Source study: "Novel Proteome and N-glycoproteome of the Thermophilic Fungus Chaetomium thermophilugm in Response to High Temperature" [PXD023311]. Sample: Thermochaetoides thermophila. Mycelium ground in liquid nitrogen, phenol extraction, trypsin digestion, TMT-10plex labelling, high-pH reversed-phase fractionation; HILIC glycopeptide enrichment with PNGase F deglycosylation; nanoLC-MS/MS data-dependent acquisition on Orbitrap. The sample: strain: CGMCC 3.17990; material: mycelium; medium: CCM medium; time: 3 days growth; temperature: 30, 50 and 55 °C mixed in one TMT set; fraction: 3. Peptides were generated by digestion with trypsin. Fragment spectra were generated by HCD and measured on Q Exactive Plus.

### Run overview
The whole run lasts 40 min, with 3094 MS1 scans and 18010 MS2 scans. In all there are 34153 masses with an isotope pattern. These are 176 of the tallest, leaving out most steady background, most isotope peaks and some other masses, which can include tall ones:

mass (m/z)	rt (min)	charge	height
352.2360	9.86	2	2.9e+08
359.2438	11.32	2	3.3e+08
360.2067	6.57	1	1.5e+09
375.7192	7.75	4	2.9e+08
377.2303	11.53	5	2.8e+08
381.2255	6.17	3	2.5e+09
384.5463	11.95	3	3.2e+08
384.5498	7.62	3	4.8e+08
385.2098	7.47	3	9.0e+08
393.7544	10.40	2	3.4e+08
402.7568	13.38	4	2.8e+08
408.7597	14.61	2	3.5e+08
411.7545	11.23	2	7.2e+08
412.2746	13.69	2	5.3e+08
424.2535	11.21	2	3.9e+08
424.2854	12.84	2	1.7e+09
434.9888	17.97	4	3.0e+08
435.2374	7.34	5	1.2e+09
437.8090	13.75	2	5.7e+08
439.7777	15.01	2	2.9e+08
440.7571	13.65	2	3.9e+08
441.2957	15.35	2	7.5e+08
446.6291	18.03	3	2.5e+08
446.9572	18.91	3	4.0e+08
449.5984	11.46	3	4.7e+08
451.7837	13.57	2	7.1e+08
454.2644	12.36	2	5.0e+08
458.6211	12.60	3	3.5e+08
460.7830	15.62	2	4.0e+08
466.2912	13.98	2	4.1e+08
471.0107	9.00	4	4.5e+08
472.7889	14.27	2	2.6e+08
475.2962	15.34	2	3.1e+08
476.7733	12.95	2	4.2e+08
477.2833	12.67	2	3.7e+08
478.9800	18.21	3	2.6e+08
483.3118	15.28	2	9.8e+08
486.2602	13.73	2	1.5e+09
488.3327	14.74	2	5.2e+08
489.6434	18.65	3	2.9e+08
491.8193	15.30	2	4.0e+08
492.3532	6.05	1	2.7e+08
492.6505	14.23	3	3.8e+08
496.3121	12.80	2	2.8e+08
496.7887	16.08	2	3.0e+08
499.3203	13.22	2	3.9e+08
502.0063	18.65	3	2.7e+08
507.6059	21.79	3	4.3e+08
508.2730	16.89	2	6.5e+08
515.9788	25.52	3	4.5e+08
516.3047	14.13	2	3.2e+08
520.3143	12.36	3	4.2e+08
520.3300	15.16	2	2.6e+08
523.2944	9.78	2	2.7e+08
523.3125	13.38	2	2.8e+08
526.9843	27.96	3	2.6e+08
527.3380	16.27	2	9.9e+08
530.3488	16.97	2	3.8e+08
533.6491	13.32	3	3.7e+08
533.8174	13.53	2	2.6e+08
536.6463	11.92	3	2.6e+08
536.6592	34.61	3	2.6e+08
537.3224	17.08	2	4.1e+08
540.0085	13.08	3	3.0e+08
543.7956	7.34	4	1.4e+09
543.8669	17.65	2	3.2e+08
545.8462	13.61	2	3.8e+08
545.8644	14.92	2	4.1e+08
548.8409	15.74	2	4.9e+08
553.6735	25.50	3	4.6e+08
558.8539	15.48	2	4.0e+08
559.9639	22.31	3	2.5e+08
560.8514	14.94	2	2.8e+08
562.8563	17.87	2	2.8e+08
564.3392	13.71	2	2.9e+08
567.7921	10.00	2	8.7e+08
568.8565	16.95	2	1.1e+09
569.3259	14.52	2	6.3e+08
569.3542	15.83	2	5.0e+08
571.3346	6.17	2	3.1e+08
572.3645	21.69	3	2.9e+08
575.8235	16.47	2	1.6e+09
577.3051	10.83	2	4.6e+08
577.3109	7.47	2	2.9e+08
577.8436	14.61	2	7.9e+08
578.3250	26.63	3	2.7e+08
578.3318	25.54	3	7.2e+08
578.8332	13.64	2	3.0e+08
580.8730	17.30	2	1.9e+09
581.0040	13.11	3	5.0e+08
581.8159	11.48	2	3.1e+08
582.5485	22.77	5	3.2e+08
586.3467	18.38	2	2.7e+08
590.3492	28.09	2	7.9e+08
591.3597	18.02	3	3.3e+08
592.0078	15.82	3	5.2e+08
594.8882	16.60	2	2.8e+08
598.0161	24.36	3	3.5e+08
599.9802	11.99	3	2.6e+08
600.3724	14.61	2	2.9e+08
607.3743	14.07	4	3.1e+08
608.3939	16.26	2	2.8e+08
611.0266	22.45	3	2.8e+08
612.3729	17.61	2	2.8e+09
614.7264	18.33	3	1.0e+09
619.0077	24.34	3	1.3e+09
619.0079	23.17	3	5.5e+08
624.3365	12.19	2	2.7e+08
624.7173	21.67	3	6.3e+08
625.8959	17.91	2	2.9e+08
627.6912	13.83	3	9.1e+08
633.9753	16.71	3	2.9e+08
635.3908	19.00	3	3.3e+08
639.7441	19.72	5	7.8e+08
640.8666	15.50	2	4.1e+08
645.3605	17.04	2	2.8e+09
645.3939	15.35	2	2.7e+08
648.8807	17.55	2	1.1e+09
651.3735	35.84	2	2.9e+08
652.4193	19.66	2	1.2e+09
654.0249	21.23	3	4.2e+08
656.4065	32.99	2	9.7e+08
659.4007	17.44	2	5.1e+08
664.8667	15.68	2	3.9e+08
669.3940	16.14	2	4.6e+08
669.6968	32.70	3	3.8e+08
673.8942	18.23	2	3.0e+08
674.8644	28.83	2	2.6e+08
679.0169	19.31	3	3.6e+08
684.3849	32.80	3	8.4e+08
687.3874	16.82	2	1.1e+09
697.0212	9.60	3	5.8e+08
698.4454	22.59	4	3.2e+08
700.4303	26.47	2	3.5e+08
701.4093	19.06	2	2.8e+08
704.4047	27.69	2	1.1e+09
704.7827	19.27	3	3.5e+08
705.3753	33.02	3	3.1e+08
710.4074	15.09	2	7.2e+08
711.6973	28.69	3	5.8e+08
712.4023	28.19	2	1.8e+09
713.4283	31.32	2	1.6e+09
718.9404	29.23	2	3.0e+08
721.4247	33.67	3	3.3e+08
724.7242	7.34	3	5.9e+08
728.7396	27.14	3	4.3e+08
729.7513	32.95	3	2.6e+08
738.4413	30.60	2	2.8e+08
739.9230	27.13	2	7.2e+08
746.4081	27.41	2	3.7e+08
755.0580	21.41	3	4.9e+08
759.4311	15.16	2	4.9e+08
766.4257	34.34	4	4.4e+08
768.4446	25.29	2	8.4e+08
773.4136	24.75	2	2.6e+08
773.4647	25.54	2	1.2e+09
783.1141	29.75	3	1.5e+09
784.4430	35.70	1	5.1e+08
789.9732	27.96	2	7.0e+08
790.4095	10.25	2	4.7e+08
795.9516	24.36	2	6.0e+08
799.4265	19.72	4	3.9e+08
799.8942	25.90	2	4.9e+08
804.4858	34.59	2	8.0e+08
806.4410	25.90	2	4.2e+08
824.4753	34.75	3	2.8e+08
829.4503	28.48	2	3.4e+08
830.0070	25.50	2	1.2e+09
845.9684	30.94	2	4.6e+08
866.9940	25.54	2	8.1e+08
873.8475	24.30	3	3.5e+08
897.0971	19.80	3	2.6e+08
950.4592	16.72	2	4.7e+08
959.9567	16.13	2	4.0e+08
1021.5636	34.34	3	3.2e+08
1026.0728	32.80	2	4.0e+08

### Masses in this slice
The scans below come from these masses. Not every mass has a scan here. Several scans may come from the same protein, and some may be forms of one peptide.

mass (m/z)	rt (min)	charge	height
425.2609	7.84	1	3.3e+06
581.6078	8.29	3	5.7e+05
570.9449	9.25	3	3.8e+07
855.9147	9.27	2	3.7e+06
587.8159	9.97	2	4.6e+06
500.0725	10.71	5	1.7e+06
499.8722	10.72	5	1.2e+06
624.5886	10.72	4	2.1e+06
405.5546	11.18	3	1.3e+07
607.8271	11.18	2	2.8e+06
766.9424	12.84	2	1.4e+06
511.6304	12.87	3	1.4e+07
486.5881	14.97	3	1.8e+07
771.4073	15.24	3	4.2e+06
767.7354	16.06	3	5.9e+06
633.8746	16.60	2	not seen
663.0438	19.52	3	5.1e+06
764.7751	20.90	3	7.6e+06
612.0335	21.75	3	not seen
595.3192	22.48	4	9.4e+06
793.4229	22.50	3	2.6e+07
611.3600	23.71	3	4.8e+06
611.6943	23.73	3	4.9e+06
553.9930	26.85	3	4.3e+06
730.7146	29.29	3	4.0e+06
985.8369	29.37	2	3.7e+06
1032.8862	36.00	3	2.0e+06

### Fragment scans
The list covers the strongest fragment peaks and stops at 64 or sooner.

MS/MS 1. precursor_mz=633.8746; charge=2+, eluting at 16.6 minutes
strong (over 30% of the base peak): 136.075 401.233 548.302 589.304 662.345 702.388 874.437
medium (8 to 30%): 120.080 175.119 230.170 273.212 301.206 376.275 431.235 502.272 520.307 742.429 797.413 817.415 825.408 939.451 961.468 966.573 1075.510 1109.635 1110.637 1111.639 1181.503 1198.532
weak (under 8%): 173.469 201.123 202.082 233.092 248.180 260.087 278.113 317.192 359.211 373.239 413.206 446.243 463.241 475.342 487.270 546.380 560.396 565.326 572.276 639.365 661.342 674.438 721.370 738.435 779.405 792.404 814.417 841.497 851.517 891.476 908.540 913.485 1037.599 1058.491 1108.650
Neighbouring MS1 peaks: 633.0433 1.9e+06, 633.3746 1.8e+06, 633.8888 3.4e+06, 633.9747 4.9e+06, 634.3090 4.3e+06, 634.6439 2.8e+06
First choice: [+229.1629]-ESFQAVK[+229.1629]
Conf.: good
From: Structural maintenance of chromosomes protein (CTHT_0066330, G0SGH3, Chaetomium thermophilum)
What each peak is: intact tag 230.170; y1 376.275; imm F 120.080; b5 792.404; b4 721.370; y6 908.540; b1 359.211; b6 891.476; y3 546.380; y2 475.342; y4 674.438; b2 446.243
Probably mixed in: [+229.1629]-GNFNYNSGDISANAAR [z=3] - y1 175.119; y3 317.192; b2 401.233; y4 431.235; y5 502.272; b3 548.302; y6 589.304; b4 662.345; y7 702.388; y8 817.415; b5 825.408; y9 874.437; b6 939.451; y10 961.468; y11 1075.510; b9 1198.532

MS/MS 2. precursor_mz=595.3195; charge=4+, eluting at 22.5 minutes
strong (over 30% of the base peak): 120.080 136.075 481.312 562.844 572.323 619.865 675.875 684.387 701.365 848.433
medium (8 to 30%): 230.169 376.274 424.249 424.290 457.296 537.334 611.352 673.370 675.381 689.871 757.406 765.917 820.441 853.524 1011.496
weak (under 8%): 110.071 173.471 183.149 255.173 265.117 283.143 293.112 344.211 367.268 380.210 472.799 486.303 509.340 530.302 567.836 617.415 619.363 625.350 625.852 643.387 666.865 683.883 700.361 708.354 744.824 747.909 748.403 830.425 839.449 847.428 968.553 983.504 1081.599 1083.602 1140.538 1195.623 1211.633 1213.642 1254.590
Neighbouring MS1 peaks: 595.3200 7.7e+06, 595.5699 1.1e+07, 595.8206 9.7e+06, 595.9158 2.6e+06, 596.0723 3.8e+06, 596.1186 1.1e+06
First choice: [+229.1629]-NIDEFYENYNNK[+229.1629]K[+229.1629]
Conf.: firm
From: Clathrin light chain (CTHT_0067810, G0SGW5, Chaetomium thermophilum)
What each peak is: b4 701.365; b5 848.433; imm Y 136.075; y6++ 619.865; y7++ 684.387; imm F 120.080; y4++ 481.312; b3 572.323; y5++ 562.844; y7-NH3++ 675.875; y8++ 765.917; y1 376.274; y6-NH3++ 611.352; y8-NH3++ 757.406; y7-H2O++ 675.381; b6 1011.496; a5 820.441; y3++ 424.290; intact tag 230.169; a4 673.370; b2 457.296; b1 344.211; b7 1140.538; int. YE 293.112; b5-H2O 830.425; int. YE-CO 265.117; y2++ 367.268; b8 1254.590; y4-NH3++ 472.799; y9++ 839.449; a6 983.504

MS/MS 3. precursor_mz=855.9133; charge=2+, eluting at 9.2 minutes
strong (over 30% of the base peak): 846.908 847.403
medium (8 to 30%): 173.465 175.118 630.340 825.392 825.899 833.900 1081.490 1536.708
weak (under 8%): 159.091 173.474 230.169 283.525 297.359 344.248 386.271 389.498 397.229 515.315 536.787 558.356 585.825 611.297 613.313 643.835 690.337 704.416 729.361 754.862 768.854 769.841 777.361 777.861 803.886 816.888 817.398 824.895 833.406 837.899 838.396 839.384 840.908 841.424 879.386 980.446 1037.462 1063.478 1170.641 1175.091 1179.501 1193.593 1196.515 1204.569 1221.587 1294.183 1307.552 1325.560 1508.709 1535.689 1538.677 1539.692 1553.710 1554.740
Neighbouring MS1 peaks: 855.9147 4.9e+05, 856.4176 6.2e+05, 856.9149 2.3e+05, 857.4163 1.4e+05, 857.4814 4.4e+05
First choice: [+229.1629]-REDTTSGGTSWER
Conf.: firm
From: Clathrin light chain (CTHT_0067810, G0SGW5, Chaetomium thermophilum)
What each peak is: precursor-NH3++ 847.403; precursor-H2O++ 846.908; y10 1081.490; y1 175.118; b3 630.340; b12 1536.708; b12++ 768.854; y12 1325.560; b1 386.271; a12 1508.709; y11 1196.515; b10++ 611.297; intact tag 230.169; y12-H2O 1307.552; imm W 159.091; b3-NH3 613.313; a10 1193.593; y9 980.446; b2 515.315; b10-NH3 1204.569; b10 1221.587; y10-H2O 1063.478; y8 879.386

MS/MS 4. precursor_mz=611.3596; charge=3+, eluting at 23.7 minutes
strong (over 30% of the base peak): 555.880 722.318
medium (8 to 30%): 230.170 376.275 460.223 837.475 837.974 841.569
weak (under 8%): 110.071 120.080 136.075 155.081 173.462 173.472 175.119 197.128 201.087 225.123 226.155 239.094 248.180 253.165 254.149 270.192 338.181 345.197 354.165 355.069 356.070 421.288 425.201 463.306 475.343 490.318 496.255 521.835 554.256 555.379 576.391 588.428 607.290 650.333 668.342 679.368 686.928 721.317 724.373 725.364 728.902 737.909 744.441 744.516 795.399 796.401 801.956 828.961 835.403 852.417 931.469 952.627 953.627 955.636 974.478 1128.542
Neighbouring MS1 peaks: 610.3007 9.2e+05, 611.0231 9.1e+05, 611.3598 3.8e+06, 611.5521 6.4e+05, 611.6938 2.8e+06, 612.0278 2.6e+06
First choice: [+229.1629]-DN[+0.9840]FDLRPGVIVK[+229.1629]
Conf.: firm
From: S-adenosylmethionine synthase (CTHT_0009260, G0S098, Chaetomium thermophilum)
What each peak is: y8++ 555.880; b4 722.318; y6 841.569; y1 376.275; intact tag 230.170; b2 460.223; b6++ 496.255; y10++ 686.928; y2 475.343; y3 588.428; y11++ 744.441; b6-NH3 974.478; b1 345.197; b5 835.403; imm F 120.080; y6++ 421.288; int. LR 270.192; b3 607.290; int. PGV 254.149; y5 744.516; int. PG 155.081; b11++ 728.902; b8-NH3 1128.542; b10++ 679.368

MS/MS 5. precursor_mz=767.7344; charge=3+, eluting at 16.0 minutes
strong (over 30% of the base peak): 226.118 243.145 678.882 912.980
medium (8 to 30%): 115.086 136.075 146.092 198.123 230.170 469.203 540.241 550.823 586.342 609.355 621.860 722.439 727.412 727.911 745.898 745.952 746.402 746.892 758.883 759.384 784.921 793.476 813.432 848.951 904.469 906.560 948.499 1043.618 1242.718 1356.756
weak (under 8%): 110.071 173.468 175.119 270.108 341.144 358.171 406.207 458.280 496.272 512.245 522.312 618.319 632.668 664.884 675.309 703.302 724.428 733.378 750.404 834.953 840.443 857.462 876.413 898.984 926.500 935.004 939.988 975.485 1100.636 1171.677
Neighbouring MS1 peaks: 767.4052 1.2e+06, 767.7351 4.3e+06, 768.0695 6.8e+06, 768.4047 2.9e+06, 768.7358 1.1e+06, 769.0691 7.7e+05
First choice: [+229.1629]-HEIIALHGAANPNGAQAYPQ
Conf.: firm
From: lytic cellulose monooxygenase (C4-dehydrogenating) (CTHT_0025030, G0S5P8, Chaetomium thermophilum)
What each peak is: b11++ 678.882; y2-H2O 226.118; b6 906.560; b11 1356.756; b5 793.476; imm Y 136.075; b10++ 621.860; b9++ 586.342; b8++ 550.823; b7 1043.618; b4 722.439; intact tag 230.170; b12++ M+1 727.911; b3 609.355; b12++ 727.412; b10 1242.718; b2 496.272; b9 1171.677; b8 1100.636; imm H 110.071; b7++ 522.312

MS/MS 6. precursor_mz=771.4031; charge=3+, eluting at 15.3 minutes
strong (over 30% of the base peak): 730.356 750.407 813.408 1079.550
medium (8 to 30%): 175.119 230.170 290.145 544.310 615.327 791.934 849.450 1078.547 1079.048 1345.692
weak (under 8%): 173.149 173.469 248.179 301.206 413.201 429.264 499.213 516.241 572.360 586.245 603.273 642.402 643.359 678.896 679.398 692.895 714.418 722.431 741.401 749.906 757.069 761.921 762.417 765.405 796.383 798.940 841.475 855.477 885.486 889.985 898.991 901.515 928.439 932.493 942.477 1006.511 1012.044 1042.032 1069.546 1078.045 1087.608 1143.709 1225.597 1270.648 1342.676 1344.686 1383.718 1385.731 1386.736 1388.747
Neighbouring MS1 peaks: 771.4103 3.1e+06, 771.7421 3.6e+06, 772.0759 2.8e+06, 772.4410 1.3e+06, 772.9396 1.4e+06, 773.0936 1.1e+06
First choice: [+229.1629]-AQADDK[+229.1629]PTVDPISPEDR
Conf.: good
From: Pseudouridine synthase-like protein (CTHT_0070710, G0SFG3, Chaetomium thermophilum)
What each peak is: b10++ 750.407; y7 813.408; b5 730.356; y12++ 791.934; y1 175.119; intact tag 230.170; b6++ 544.310; b4 615.327; y2 290.145; y13++ 849.450; b8++ 643.359; b12++ 855.477; y11 1225.597; b16++ 1069.546; b2 429.264; b1 301.206; y4 516.241; y4-NH3 499.213; b9++ 692.895; y8 928.439; b13-H2O++ 889.985; precursor-H2O+++ 765.405; y5 603.273; b13++ 898.991; y16++ 1006.511; b11++ 798.940; b15++ 1012.044; int. PTVD 413.201; y7-NH3 796.383; y15++ 942.477; b10-H2O++ 741.401; b6 1087.608; y5-NH3 586.245

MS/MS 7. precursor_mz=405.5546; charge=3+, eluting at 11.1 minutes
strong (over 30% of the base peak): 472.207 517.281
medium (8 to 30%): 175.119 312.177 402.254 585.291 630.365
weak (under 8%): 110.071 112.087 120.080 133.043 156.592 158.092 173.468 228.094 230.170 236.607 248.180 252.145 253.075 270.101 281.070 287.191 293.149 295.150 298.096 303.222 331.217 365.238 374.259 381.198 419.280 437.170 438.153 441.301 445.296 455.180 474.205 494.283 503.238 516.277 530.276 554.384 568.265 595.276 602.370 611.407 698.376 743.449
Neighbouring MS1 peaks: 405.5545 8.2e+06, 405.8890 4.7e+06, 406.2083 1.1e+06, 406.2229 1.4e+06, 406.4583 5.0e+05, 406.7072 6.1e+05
First choice: [+229.1629]-TADIIC[+57.0215]HR
Conf.: firm
From: lytic cellulose monooxygenase (C4-dehydrogenating) (CTHT_0025030, G0S5P8, Chaetomium thermophilum)
What each peak is: b3 517.281; y3 472.207; y4 585.291; y1 175.119; b4 630.365; b2 402.254; y2 312.177; int. C[+57.0215]H 298.096; b1 331.217; imm H 110.071; y3-NH3 455.180; intact tag 230.170; y2-NH3 295.150; a4 602.370; imm C(cam) 133.043; y1-NH3 158.092; a2 374.259; y4-NH3 568.265; b5 743.449; int. C[+57.0215]H-CO 270.101; y3++ 236.607; y3-NH3++ 228.094; a1 303.222; y5 698.376; y4++ 293.149; y2++ 156.592; imm R-NH3 112.087

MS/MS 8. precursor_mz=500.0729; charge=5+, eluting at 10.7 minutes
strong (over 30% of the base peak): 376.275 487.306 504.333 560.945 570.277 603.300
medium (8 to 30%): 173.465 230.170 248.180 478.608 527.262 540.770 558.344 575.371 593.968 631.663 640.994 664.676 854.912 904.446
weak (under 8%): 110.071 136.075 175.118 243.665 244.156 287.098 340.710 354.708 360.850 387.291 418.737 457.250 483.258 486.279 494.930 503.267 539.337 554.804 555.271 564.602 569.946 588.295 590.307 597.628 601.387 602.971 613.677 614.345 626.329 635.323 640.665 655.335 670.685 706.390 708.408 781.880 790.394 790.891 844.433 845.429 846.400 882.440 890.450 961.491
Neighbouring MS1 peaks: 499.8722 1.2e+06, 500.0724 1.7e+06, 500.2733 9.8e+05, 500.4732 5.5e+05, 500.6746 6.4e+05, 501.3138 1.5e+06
First choice: [+229.1629]-RGQHQEDVERDEVLAQK[+229.1629] at M+1
Conf.: firm
From: Uncharacterized protein (CTHT_0035070, G0S6P0, Chaetomium thermophilum)
What each peak is: b12+++ 570.277; y1 376.275; b13+++ 603.300; y2 504.333; y2-NH3 487.306; y3 575.371; b11+++ 527.262; intact tag 230.170; b14+++ 640.994; b7++ 540.770; b12++ 854.912; y3-NH3 558.344; b13++ 904.446; b15+++ 664.676; y2-NH3++ 244.156; imm H 110.071; b11++ M+1 790.891; b4++ 354.708; b5++ 418.737; b11++ 790.394; b12-NH3++ 846.400; b6++ 483.258; b8++ 590.307; b4 708.408; b11-NH3++ 781.880; b7+++ 360.850

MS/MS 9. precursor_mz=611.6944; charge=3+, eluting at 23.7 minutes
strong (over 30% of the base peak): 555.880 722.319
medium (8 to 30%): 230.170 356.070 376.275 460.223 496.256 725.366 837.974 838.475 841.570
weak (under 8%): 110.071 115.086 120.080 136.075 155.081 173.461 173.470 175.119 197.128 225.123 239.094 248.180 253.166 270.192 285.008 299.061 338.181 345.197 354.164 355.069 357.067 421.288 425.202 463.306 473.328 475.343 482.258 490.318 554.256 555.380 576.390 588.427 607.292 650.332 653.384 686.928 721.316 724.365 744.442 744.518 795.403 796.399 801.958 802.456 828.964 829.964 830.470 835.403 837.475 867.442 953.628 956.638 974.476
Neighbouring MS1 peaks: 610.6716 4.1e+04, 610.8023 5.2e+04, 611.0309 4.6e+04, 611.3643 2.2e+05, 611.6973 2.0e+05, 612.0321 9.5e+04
First choice: [+229.1629]-DN[+0.9840]FDLRPGVIVK[+229.1629] at M+1
Conf.: good
From: S-adenosylmethionine synthase (CTHT_0009260, G0S098, Chaetomium thermophilum)
What each peak is: y8++ 555.880; b4 722.319; y6 841.570; y1 376.275; intact tag 230.170; b6++ 496.256; b2 460.223; y3 588.427; y2 475.343; y10++ 686.928; b6-NH3 974.476; y11++ 744.442; imm F 120.080; b3 607.292; b5 835.403; b1 345.197; y5 744.518; int. LR 270.192; y6++ 421.288; int. PG 155.081

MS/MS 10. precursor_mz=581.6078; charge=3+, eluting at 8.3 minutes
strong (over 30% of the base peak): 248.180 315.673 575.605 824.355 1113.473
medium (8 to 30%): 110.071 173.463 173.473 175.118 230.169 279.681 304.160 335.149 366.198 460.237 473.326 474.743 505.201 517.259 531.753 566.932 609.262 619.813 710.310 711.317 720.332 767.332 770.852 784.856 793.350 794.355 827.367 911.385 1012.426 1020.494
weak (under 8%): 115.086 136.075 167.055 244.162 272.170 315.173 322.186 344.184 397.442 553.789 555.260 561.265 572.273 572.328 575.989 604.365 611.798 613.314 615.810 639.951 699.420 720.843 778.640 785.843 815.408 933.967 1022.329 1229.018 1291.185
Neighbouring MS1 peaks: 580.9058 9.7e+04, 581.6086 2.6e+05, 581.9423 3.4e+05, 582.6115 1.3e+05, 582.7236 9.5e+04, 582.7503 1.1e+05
Against scan 3, this peptide measures about 31.99 Da heavier. Shared peaks include that scan's y1. Moved by the same mass, divided by the ion's charge: that scan's b12++ to 784.856, y8 to 911.385, y9 to 1012.426, y10 to 1113.473.
First choice: [+229.1629]-REDTTSGGTSW[+31.9898]ER
Conf.: good
From: Clathrin light chain (CTHT_0067810, G0SGW5, Chaetomium thermophilum)
What each peak is: b3++ 315.673; y10 1113.473; precursor-H2O+++ 575.605; y7 824.355; y8 911.385; y1 175.118; y9 1012.426; b11++ 720.332; intact tag 230.169; y3-NH3 505.201; y6 767.332; b12++ 784.856; b6++ 460.237; b4++ 366.198; b8++ 517.259; y5 710.310; y2 304.160; y4 609.262; b3-NH3 613.314; b5-NH3 815.408

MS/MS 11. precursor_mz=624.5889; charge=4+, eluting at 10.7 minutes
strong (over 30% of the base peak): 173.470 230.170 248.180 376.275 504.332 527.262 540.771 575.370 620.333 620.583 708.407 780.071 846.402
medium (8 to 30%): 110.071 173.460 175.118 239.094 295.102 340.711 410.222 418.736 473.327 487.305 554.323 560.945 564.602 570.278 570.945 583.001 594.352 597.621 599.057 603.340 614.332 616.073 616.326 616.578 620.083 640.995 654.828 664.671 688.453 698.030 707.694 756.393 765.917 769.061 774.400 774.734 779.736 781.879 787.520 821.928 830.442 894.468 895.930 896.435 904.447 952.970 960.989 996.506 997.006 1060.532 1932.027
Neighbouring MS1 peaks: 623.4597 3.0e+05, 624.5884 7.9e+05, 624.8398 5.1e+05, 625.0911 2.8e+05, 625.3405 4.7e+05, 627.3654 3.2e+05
First choice: [+229.1629]-RGQHQEDVERDEVLAQK[+229.1629]
Conf.: firm
From: Uncharacterized protein (CTHT_0035070, G0S6P0, Chaetomium thermophilum)
What each peak is: precursor-NH3++++ 620.333; precursor-NH3++++ M+1 620.583; y3 575.370; b4 708.407; b11+++ 527.262; y2 504.332; b12-NH3++ 846.402; b7++ 540.771; intact tag 230.170; y1 376.275; y12++ 830.442; precursor-H2O++++ 620.083; y4 688.453; b15+++ 664.671; b11-NH3++ 781.879; b14+++ 640.995; b12+++ 570.278; b15++ M+1 997.006; b16++ 1060.532; y13++ 894.468; y8++ 594.352; b13-NH3++ M+1 896.435; b14++ 960.989; y12-NH3++ 821.928; y5 787.520; y11++ 765.917; y2-NH3 487.305; b3-NH3 554.323; b15++ 996.506; b5++ 418.736; b13-NH3++ 895.930; b5-NH3++ 410.222; imm H 110.071; b13++ 904.447; b9++ 654.828

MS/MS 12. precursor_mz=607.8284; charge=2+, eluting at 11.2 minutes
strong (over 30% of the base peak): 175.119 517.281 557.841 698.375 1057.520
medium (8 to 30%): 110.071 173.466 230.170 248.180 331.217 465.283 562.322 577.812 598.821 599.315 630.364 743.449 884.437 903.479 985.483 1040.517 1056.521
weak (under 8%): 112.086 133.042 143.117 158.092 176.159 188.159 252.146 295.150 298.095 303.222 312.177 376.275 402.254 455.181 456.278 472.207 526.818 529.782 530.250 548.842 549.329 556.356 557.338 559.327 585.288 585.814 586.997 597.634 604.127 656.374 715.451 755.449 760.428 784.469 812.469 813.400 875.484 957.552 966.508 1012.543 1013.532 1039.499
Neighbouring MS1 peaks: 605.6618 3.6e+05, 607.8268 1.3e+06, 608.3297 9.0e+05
Same neutral mass as scan 7, in a different charge state and at about the same time. Shared peaks include scan 7's b3, b4, b5, y1, y2, y3, y4 and y5.
First choice: [+229.1629]-TADIIC[+57.0215]HR
Conf.: firm
From: lytic cellulose monooxygenase (C4-dehydrogenating) (CTHT_0025030, G0S5P8, Chaetomium thermophilum)
What each peak is: b3 517.281; y5 698.375; y1 175.119; intact tag 230.170; b6 903.479; precursor-NH3++ 599.315; b5 743.449; b4 630.364; imm H 110.071; y7 884.437; b1 331.217; precursor-H2O++ 598.821; y3-NH3 455.181; y2-NH3 295.150; y6 813.400; a6 875.484; y2 312.177; y1-NH3 158.092; a1 303.222; y4 585.288; b2 402.254; imm C(cam) 133.042; y3 472.207; imm R-NH3 112.086; a5 715.451

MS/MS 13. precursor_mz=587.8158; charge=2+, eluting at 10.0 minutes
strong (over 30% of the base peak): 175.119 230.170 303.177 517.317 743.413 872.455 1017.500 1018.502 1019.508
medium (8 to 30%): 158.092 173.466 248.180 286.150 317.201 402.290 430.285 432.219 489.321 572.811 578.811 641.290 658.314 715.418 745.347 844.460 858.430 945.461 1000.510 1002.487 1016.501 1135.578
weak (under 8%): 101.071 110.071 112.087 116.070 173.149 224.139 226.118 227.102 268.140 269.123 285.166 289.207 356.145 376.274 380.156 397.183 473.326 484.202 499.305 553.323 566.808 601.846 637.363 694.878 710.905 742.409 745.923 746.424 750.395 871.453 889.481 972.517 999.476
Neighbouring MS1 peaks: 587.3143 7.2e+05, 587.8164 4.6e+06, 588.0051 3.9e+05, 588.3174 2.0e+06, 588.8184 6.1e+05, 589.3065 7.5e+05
First choice: [+229.1629]-SLSPEEQR
Conf.: firm
From: mRNA stability protein (CTHT_0046210, G0S9K5, Chaetomium thermophilum)
What each peak is: b6 872.455; y2 303.177; b3 517.317; b5 743.413; y1 175.119; intact tag 230.170; y3 432.219; b1 317.201; precursor-H2O++ 578.811; b2 430.285; y7 858.430; a6 844.460; y5 658.314; a5 715.418; b7 1000.510; y6 745.347; y2-NH3 286.150; y1-NH3 158.092; y5-NH3 641.290; a2 402.290; a3 489.321; b3-H2O 499.305; a1 289.207; int. PE 227.102; int. PEE 356.145; imm R-NH3 112.087; a7 972.517; imm Q 101.071; int. PEEQ 484.202; y2-H2O 285.166

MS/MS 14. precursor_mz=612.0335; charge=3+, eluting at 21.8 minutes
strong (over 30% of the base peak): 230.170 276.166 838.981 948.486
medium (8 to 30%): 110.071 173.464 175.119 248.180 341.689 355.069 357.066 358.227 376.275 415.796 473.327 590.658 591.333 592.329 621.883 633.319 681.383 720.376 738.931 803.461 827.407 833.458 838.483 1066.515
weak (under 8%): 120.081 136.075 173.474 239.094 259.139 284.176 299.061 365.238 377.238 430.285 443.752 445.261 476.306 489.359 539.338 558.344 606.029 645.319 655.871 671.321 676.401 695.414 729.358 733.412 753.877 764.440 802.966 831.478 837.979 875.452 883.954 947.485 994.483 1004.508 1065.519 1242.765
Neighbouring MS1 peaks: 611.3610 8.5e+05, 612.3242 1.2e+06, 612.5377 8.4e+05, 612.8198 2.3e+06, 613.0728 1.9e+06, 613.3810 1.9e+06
First choice: [+229.1629]-QSFPWEK[+229.1629]PK[+229.1629]
Conf.: firm
From: S-adenosylmethionine synthase (CTHT_0009260, G0S098, Chaetomium thermophilum)
What each peak is: intact tag 230.170; y2 473.327; y1 376.275; y6++ 621.883; b3 592.329; b7++ 681.383; y8++ 738.931; b1 358.227; y3++ 415.796; imm F 120.081; b2 445.261; b6 1004.508; y7++ 695.414; b5 875.452; precursor-H2O+++ 606.029; y6 1242.765

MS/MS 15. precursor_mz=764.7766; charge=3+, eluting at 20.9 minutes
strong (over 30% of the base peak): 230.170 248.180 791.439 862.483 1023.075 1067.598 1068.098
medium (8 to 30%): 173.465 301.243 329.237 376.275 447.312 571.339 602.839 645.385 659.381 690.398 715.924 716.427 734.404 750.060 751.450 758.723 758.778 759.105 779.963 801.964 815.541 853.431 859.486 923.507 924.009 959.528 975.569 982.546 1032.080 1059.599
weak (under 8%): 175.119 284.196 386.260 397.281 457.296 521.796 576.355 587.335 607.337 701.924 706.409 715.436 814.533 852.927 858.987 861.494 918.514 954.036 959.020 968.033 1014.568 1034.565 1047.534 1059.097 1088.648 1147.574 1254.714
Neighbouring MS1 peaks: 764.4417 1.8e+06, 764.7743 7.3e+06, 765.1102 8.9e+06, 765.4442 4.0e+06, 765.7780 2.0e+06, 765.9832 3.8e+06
First choice: unassigned

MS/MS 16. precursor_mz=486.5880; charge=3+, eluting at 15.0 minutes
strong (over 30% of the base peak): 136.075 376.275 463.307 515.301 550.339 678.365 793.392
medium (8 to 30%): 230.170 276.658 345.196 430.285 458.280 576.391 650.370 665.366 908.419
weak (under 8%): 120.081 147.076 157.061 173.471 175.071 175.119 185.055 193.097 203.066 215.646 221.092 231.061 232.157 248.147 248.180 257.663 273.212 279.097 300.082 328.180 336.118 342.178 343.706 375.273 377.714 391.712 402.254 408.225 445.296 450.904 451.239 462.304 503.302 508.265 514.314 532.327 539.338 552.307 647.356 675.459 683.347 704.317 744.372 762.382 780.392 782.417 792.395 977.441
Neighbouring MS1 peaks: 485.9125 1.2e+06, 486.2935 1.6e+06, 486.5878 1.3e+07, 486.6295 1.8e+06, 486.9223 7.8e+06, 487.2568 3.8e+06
First choice: [+229.1629]-DIGYDDSSK[+229.1629]
Conf.: firm
From: S-adenosylmethionine synthase (CTHT_0009260, G0S098, Chaetomium thermophilum)
What each peak is: b3 515.301; y2 463.307; imm Y 136.075; y1 376.275; b5 793.392; b4 678.365; y3 550.339; b6 908.419; b2 458.280; b1 345.196; a4 650.370; y4 665.366; intact tag 230.170; a2 430.285; int. DD 231.061; y5 780.392; y5-H2O 762.382; y4-H2O 647.356; int. DS 203.066; int. YD 279.097; int. DS-H2O 185.055; int. SS 175.071; int. GY-CO 193.097; y2-H2O 445.296; b7-H2O 977.441; y3-H2O 532.327; int. SS-H2O 157.061; y2++ 232.157; int. GYD 336.118; int. GY 221.092; int. SS-CO 147.076

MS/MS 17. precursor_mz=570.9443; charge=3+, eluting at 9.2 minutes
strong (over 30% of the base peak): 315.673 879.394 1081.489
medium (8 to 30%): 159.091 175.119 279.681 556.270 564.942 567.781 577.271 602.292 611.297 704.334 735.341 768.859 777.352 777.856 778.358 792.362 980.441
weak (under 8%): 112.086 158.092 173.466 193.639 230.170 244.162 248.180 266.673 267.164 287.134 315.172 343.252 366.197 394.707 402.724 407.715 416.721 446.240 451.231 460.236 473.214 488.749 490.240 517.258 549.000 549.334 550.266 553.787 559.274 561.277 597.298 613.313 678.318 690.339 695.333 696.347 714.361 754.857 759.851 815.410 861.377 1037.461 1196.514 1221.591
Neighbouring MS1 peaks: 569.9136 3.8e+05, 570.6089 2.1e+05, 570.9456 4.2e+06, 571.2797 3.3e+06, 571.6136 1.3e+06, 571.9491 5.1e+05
The same neutral mass as scan 3, in a different charge state and at about the same time. Recurring here: that scan's b10, b10++, b12++, y1, y8, y9, y10 and y11.
First choice: [+229.1629]-REDTTSGGTSWER
Conf.: firm
From: Clathrin light chain (CTHT_0067810, G0SGW5, Chaetomium thermophilum)
What each peak is: b3++ 315.673; y10 1081.489; y8 879.394; y7 792.362; y1 175.119; precursor-H2O+++ 564.942; b10++ 611.297; b12++ 768.859; imm W 159.091; y4 577.271; y6 735.341; y9 980.441; b10-H2O++ 602.292; b11++ 704.334; b9++ 567.781; b3-NH3 613.313; b4-NH3 714.361; y3 490.240; b4++ 366.197; y5 678.318; intact tag 230.170; b8++ 517.258; b5++ 416.721; b6++ 460.236; b9-NH3++ 559.274; b5-NH3 815.410; y1-NH3 158.092; b10 1221.591; b6-H2O++ 451.231; b5-H2O++ 407.715; y3-NH3 473.214; b11-H2O++ 695.333; y8-H2O 861.377; b1++ 193.639; b12-H2O++ 759.851; imm R-NH3 112.086; y11 1196.514; b7++ 488.749; y2-NH3 287.134

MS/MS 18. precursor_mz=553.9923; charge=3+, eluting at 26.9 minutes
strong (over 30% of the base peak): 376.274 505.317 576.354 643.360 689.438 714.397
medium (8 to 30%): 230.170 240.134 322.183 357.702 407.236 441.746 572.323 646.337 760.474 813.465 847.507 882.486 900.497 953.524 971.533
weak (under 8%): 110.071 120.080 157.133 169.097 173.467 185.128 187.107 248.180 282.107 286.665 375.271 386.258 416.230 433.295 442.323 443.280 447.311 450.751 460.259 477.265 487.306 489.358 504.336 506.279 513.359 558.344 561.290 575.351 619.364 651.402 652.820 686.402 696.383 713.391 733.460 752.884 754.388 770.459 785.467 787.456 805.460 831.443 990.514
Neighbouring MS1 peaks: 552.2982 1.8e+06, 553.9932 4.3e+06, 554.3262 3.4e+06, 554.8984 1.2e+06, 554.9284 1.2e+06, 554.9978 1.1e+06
First choice: [+229.1629]-NVEAAVSAIAEK[+229.1629]
Conf.: firm
From: Uncharacterized protein (CTHT_0035070, G0S6P0, Chaetomium thermophilum)
What each peak is: y3 576.354; b5 714.397; y2 505.317; b4 643.360; y1 376.274; y4 689.438; b7-H2O 882.486; b8 971.533; b8-H2O 953.524; b6 813.465; b3 572.323; intact tag 230.170; b7 900.497; y6 847.507; y5 760.474; y2-H2O 487.306; int. VS-H2O 169.097; int. AI-CO 157.133; int. AI 185.128; b2 443.280; a5 686.402; y3-H2O 558.344; b5-H2O 696.383; a6 785.467; int. VS 187.107

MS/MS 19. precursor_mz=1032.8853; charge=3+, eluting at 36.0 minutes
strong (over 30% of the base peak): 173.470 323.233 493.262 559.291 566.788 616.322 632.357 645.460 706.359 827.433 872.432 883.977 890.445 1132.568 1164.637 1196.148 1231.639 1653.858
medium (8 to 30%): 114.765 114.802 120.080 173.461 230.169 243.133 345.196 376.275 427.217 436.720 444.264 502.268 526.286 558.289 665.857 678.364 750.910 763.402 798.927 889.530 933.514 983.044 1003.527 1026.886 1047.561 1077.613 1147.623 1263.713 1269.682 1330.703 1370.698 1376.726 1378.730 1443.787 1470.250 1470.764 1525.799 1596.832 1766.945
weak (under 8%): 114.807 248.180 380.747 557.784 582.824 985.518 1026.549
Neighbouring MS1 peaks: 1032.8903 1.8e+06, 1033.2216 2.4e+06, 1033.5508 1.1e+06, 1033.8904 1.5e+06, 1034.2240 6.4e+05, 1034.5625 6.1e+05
First choice: [+229.1629]-DVDFPSLEVVLGAFDVSSTEDIRK[+229.1629]
Conf.: firm
From: Putative cell wall protein (CTHT_0063570, G0SEF6, Chaetomium thermophilum)
What each peak is: b4 706.359; b3 559.291; b8 1132.568; y9++ 632.357; y3++ 323.233; b9 1231.639; y13++ 827.433; b6 890.445; y8 1164.637; y13 1653.858; b6-H2O 872.432; y20++ 1196.148; y14++ 883.977; y3 645.460; y21++ 1269.682; intact tag 230.169; b7 1003.527; b1 345.196; y10 1378.730; b10 1330.703; y11 1525.799; int. PSLE 427.217; y9 1263.713; precursor-H2O+++ 1026.886; y15++ 933.514; y1 376.275; y11++ 763.402; y19++ 1147.623; y16++ 983.044; y7 1077.613; y12 1596.832; b2 444.264; y17++ 1047.561; y12++ 798.927; y14 1766.945; int. PSLEV 526.286; int. LE 243.133; a4 678.364; b11 1443.787; y23++ 1376.726; imm F 120.080; y5 889.530; y8++ 582.824; b7-H2O 985.518; y4++ 380.747

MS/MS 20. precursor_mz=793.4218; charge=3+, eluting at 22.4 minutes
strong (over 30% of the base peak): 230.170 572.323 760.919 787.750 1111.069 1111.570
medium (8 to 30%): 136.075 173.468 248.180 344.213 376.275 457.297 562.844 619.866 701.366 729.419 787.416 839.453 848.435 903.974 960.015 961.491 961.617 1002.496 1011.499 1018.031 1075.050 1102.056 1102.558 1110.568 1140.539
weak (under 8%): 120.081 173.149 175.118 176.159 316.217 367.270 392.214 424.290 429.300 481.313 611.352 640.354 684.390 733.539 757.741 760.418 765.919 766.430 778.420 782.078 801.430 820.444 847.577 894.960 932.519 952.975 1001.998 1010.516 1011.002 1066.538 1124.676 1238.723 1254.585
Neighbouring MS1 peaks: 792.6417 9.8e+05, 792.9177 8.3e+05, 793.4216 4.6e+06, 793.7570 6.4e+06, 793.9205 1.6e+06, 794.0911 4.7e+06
The same neutral mass as scan 2, at another charge and at about the same time. Recurring here: that scan's y2++, y3++, y4++, y5++, y6++, y7++, y8++ and y9++.
First choice: [+229.1629]-NIDEFYENYNNK[+229.1629]K[+229.1629]
Conf.: firm
From: Clathrin light chain (CTHT_0067810, G0SGW5, Chaetomium thermophilum)
What each peak is: precursor-NH3+++ 787.750; intact tag 230.170; b3 572.323; y10++ 903.974; b5 848.435; y1 376.275; b4 701.366; b1 344.213; precursor-H2O+++ 787.416; y11++ 961.491; y6++ 619.866; b6 1011.499; imm Y 136.075; y12++ 1018.031; y9++ 839.453; b12++ M+1 1002.496; b7 1140.539; y4 961.617; y5++ 562.844; b2 457.297; b8 1254.585; y8++ 765.919; y4++ 481.313; y7++ 684.390; y3 847.577; y6 1238.723; a5 820.444; a2 429.300; b12++ 1001.998; imm F 120.081; y11-NH3++ 952.975; y5 1124.676; y3++ 424.290; y2 733.539; y10-H2O++ 894.960; y2++ 367.270; a1 316.217; y6-NH3++ 611.352

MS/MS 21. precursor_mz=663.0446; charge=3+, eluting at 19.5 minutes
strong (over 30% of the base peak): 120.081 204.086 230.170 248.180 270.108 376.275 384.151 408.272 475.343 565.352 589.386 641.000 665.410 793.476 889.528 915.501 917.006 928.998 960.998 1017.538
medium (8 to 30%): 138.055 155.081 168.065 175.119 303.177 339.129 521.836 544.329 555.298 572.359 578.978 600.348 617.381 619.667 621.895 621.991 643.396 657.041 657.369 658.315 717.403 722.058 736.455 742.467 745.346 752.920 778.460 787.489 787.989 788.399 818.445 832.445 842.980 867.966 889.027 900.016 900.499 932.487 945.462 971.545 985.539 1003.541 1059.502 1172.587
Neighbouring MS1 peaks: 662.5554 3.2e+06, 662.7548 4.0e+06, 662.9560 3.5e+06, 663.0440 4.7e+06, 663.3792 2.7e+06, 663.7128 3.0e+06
Compared with scan 13, the neutral mass is about 812.49 Da heavier. Shared peaks include that scan's y1, y2, y5 and y6.
First choice: [+229.1629]-K[+229.1629]IDINSLSPEEQR
Conf.: firm
From: mRNA stability protein (CTHT_0046210, G0S9K5, Chaetomium thermophilum)
What each peak is: b3++ 408.272; b8++ 665.410; intact tag 230.170; b6++ 565.352; y2 303.177; precursor-NH3+++ 657.369; y6 745.346; y5 658.315; y10 1172.587; b5++ 521.836; b7++ 621.895; b10++ 778.460; precursor-H2O+++ 657.041; y1 175.119; b11++ 842.980; y9 1059.502; y8 945.462

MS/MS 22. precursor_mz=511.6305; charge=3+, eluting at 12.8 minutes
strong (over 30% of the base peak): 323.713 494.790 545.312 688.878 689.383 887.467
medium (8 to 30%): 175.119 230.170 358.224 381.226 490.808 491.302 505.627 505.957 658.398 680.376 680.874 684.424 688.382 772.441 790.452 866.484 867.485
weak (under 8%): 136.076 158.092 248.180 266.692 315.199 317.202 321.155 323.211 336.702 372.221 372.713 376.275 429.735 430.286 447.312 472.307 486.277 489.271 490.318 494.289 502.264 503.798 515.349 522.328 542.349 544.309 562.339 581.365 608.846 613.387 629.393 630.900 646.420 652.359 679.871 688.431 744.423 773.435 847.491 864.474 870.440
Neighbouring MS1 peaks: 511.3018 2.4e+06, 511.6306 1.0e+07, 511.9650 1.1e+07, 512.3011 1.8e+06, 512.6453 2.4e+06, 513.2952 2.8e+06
First choice: [+229.1629]-SLDINN[+0.9840]NK[+229.1629]R
Conf.: firm
From: Putative cell wall protein (CTHT_0063570, G0SEF6, Chaetomium thermophilum)
What each peak is: y3++ 323.713; b3 545.312; y6++ 494.790; b6 887.467; y4++ 381.226; intact tag 230.170; y1 175.119; precursor-NH3+++ 505.957; b4 658.398; b5 772.441; precursor-H2O+++ 505.627; b1 317.202; b2 430.286; y3-NH3++ 315.199; y3-NH3 629.393; y1-NH3 158.092; y4-NH3++ 372.713; y2-NH3 515.349; y4-NH3 744.423; int. NK[+229.1629] 472.307; y8++ 608.846; y3 646.420; y2++ 266.692; y6-NH3++ 486.277; y5-NH3++ 429.735; b6-NH3 870.440

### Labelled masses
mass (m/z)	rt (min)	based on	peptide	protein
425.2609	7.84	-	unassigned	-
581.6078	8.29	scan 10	[+229.1629]-REDTTSGGTSW[+31.9898]ER	Clathrin light chain (G0SGW5)
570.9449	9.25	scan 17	[+229.1629]-REDTTSGGTSWER	Clathrin light chain (G0SGW5)
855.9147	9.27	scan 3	[+229.1629]-REDTTSGGTSWER	Clathrin light chain (G0SGW5)
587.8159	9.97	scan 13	[+229.1629]-SLSPEEQR	mRNA stability protein (G0S9K5)
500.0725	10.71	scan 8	[+229.1629]-RGQHQEDVERDEVLAQK[+229.1629] at M+1	Uncharacterized protein (G0S6P0)
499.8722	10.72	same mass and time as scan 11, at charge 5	[+229.1629]-RGQHQEDVERDEVLAQK[+229.1629]	Uncharacterized protein (G0S6P0)
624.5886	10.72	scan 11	[+229.1629]-RGQHQEDVERDEVLAQK[+229.1629]	Uncharacterized protein (G0S6P0)
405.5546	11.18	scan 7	[+229.1629]-TADIIC[+57.0215]HR	lytic cellulose monooxygenase (C4-dehydrogenating) (G0S5P8)
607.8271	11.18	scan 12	[+229.1629]-TADIIC[+57.0215]HR	lytic cellulose monooxygenase (C4-dehydrogenating) (G0S5P8)
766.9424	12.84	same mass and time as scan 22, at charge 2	[+229.1629]-SLDINN[+0.9840]NK[+229.1629]R	Putative cell wall protein (G0SEF6)
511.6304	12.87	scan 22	[+229.1629]-SLDINN[+0.9840]NK[+229.1629]R	Putative cell wall protein (G0SEF6)
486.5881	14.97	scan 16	[+229.1629]-DIGYDDSSK[+229.1629]	S-adenosylmethionine synthase (G0S098)
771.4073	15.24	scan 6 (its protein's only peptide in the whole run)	[+229.1629]-AQADDK[+229.1629]PTVDPISPEDR	Pseudouridine synthase-like protein (G0SFG3) (rests on one peptide)
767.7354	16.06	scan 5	[+229.1629]-HEIIALHGAANPNGAQAYPQ	lytic cellulose monooxygenase (C4-dehydrogenating) (G0S5P8)
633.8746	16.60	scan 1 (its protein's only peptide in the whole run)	[+229.1629]-ESFQAVK[+229.1629]	Structural maintenance of chromosomes protein (G0SGH3) (rests on one peptide)
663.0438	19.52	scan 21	[+229.1629]-K[+229.1629]IDINSLSPEEQR	mRNA stability protein (G0S9K5)
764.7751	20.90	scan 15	unassigned	-
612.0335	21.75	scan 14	[+229.1629]-QSFPWEK[+229.1629]PK[+229.1629]	S-adenosylmethionine synthase (G0S098)
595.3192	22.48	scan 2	[+229.1629]-NIDEFYENYNNK[+229.1629]K[+229.1629]	Clathrin light chain (G0SGW5)
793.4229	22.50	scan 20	[+229.1629]-NIDEFYENYNNK[+229.1629]K[+229.1629]	Clathrin light chain (G0SGW5)
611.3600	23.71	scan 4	[+229.1629]-DN[+0.9840]FDLRPGVIVK[+229.1629]	S-adenosylmethionine synthase (G0S098)
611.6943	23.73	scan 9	[+229.1629]-DN[+0.9840]FDLRPGVIVK[+229.1629] at M+1	S-adenosylmethionine synthase (G0S098)
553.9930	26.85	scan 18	[+229.1629]-NVEAAVSAIAEK[+229.1629]	Uncharacterized protein (G0S6P0)
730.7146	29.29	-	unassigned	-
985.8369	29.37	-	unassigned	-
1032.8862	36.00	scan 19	[+229.1629]-DVDFPSLEVVLGAFDVSSTEDIRK[+229.1629]	Putative cell wall protein (G0SEF6)

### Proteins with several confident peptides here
- Scans 2, 3, 10, 17 and 20: 2 peptides of Clathrin light chain (CTHT_0067810, G0SGW5, Chaetomium thermophilum). These scans cover residues 157-169 and 187-199 of its 242 residues.
- Scans 4, 9, 14 and 16: 3 peptides of S-adenosylmethionine synthase (CTHT_0009260, G0S098, Chaetomium thermophilum). These scans cover residues 92-100, 354-365 and 387-395 of its 399 residues.
- Scans 5, 7 and 12: 2 peptides of lytic cellulose monooxygenase (C4-dehydrogenating) (CTHT_0025030, G0S5P8, Chaetomium thermophilum). These scans cover residues 73-80 and 178-197 of its 346 residues.
- Scans 8, 11 and 18: 2 peptides of Uncharacterized protein (CTHT_0035070, G0S6P0, Chaetomium thermophilum). These scans cover residues 442-458 and 579-590 of its 787 residues.
- Scans 13 and 21: 2 peptides of mRNA stability protein (CTHT_0046210, G0S9K5, Chaetomium thermophilum). These scans cover residues 8-20 of its 168 residues.
- Scans 19 and 22: 2 peptides of Putative cell wall protein (CTHT_0063570, G0SEF6, Chaetomium thermophilum). These scans cover residues 155-163 and 300-323 of its 400 residues.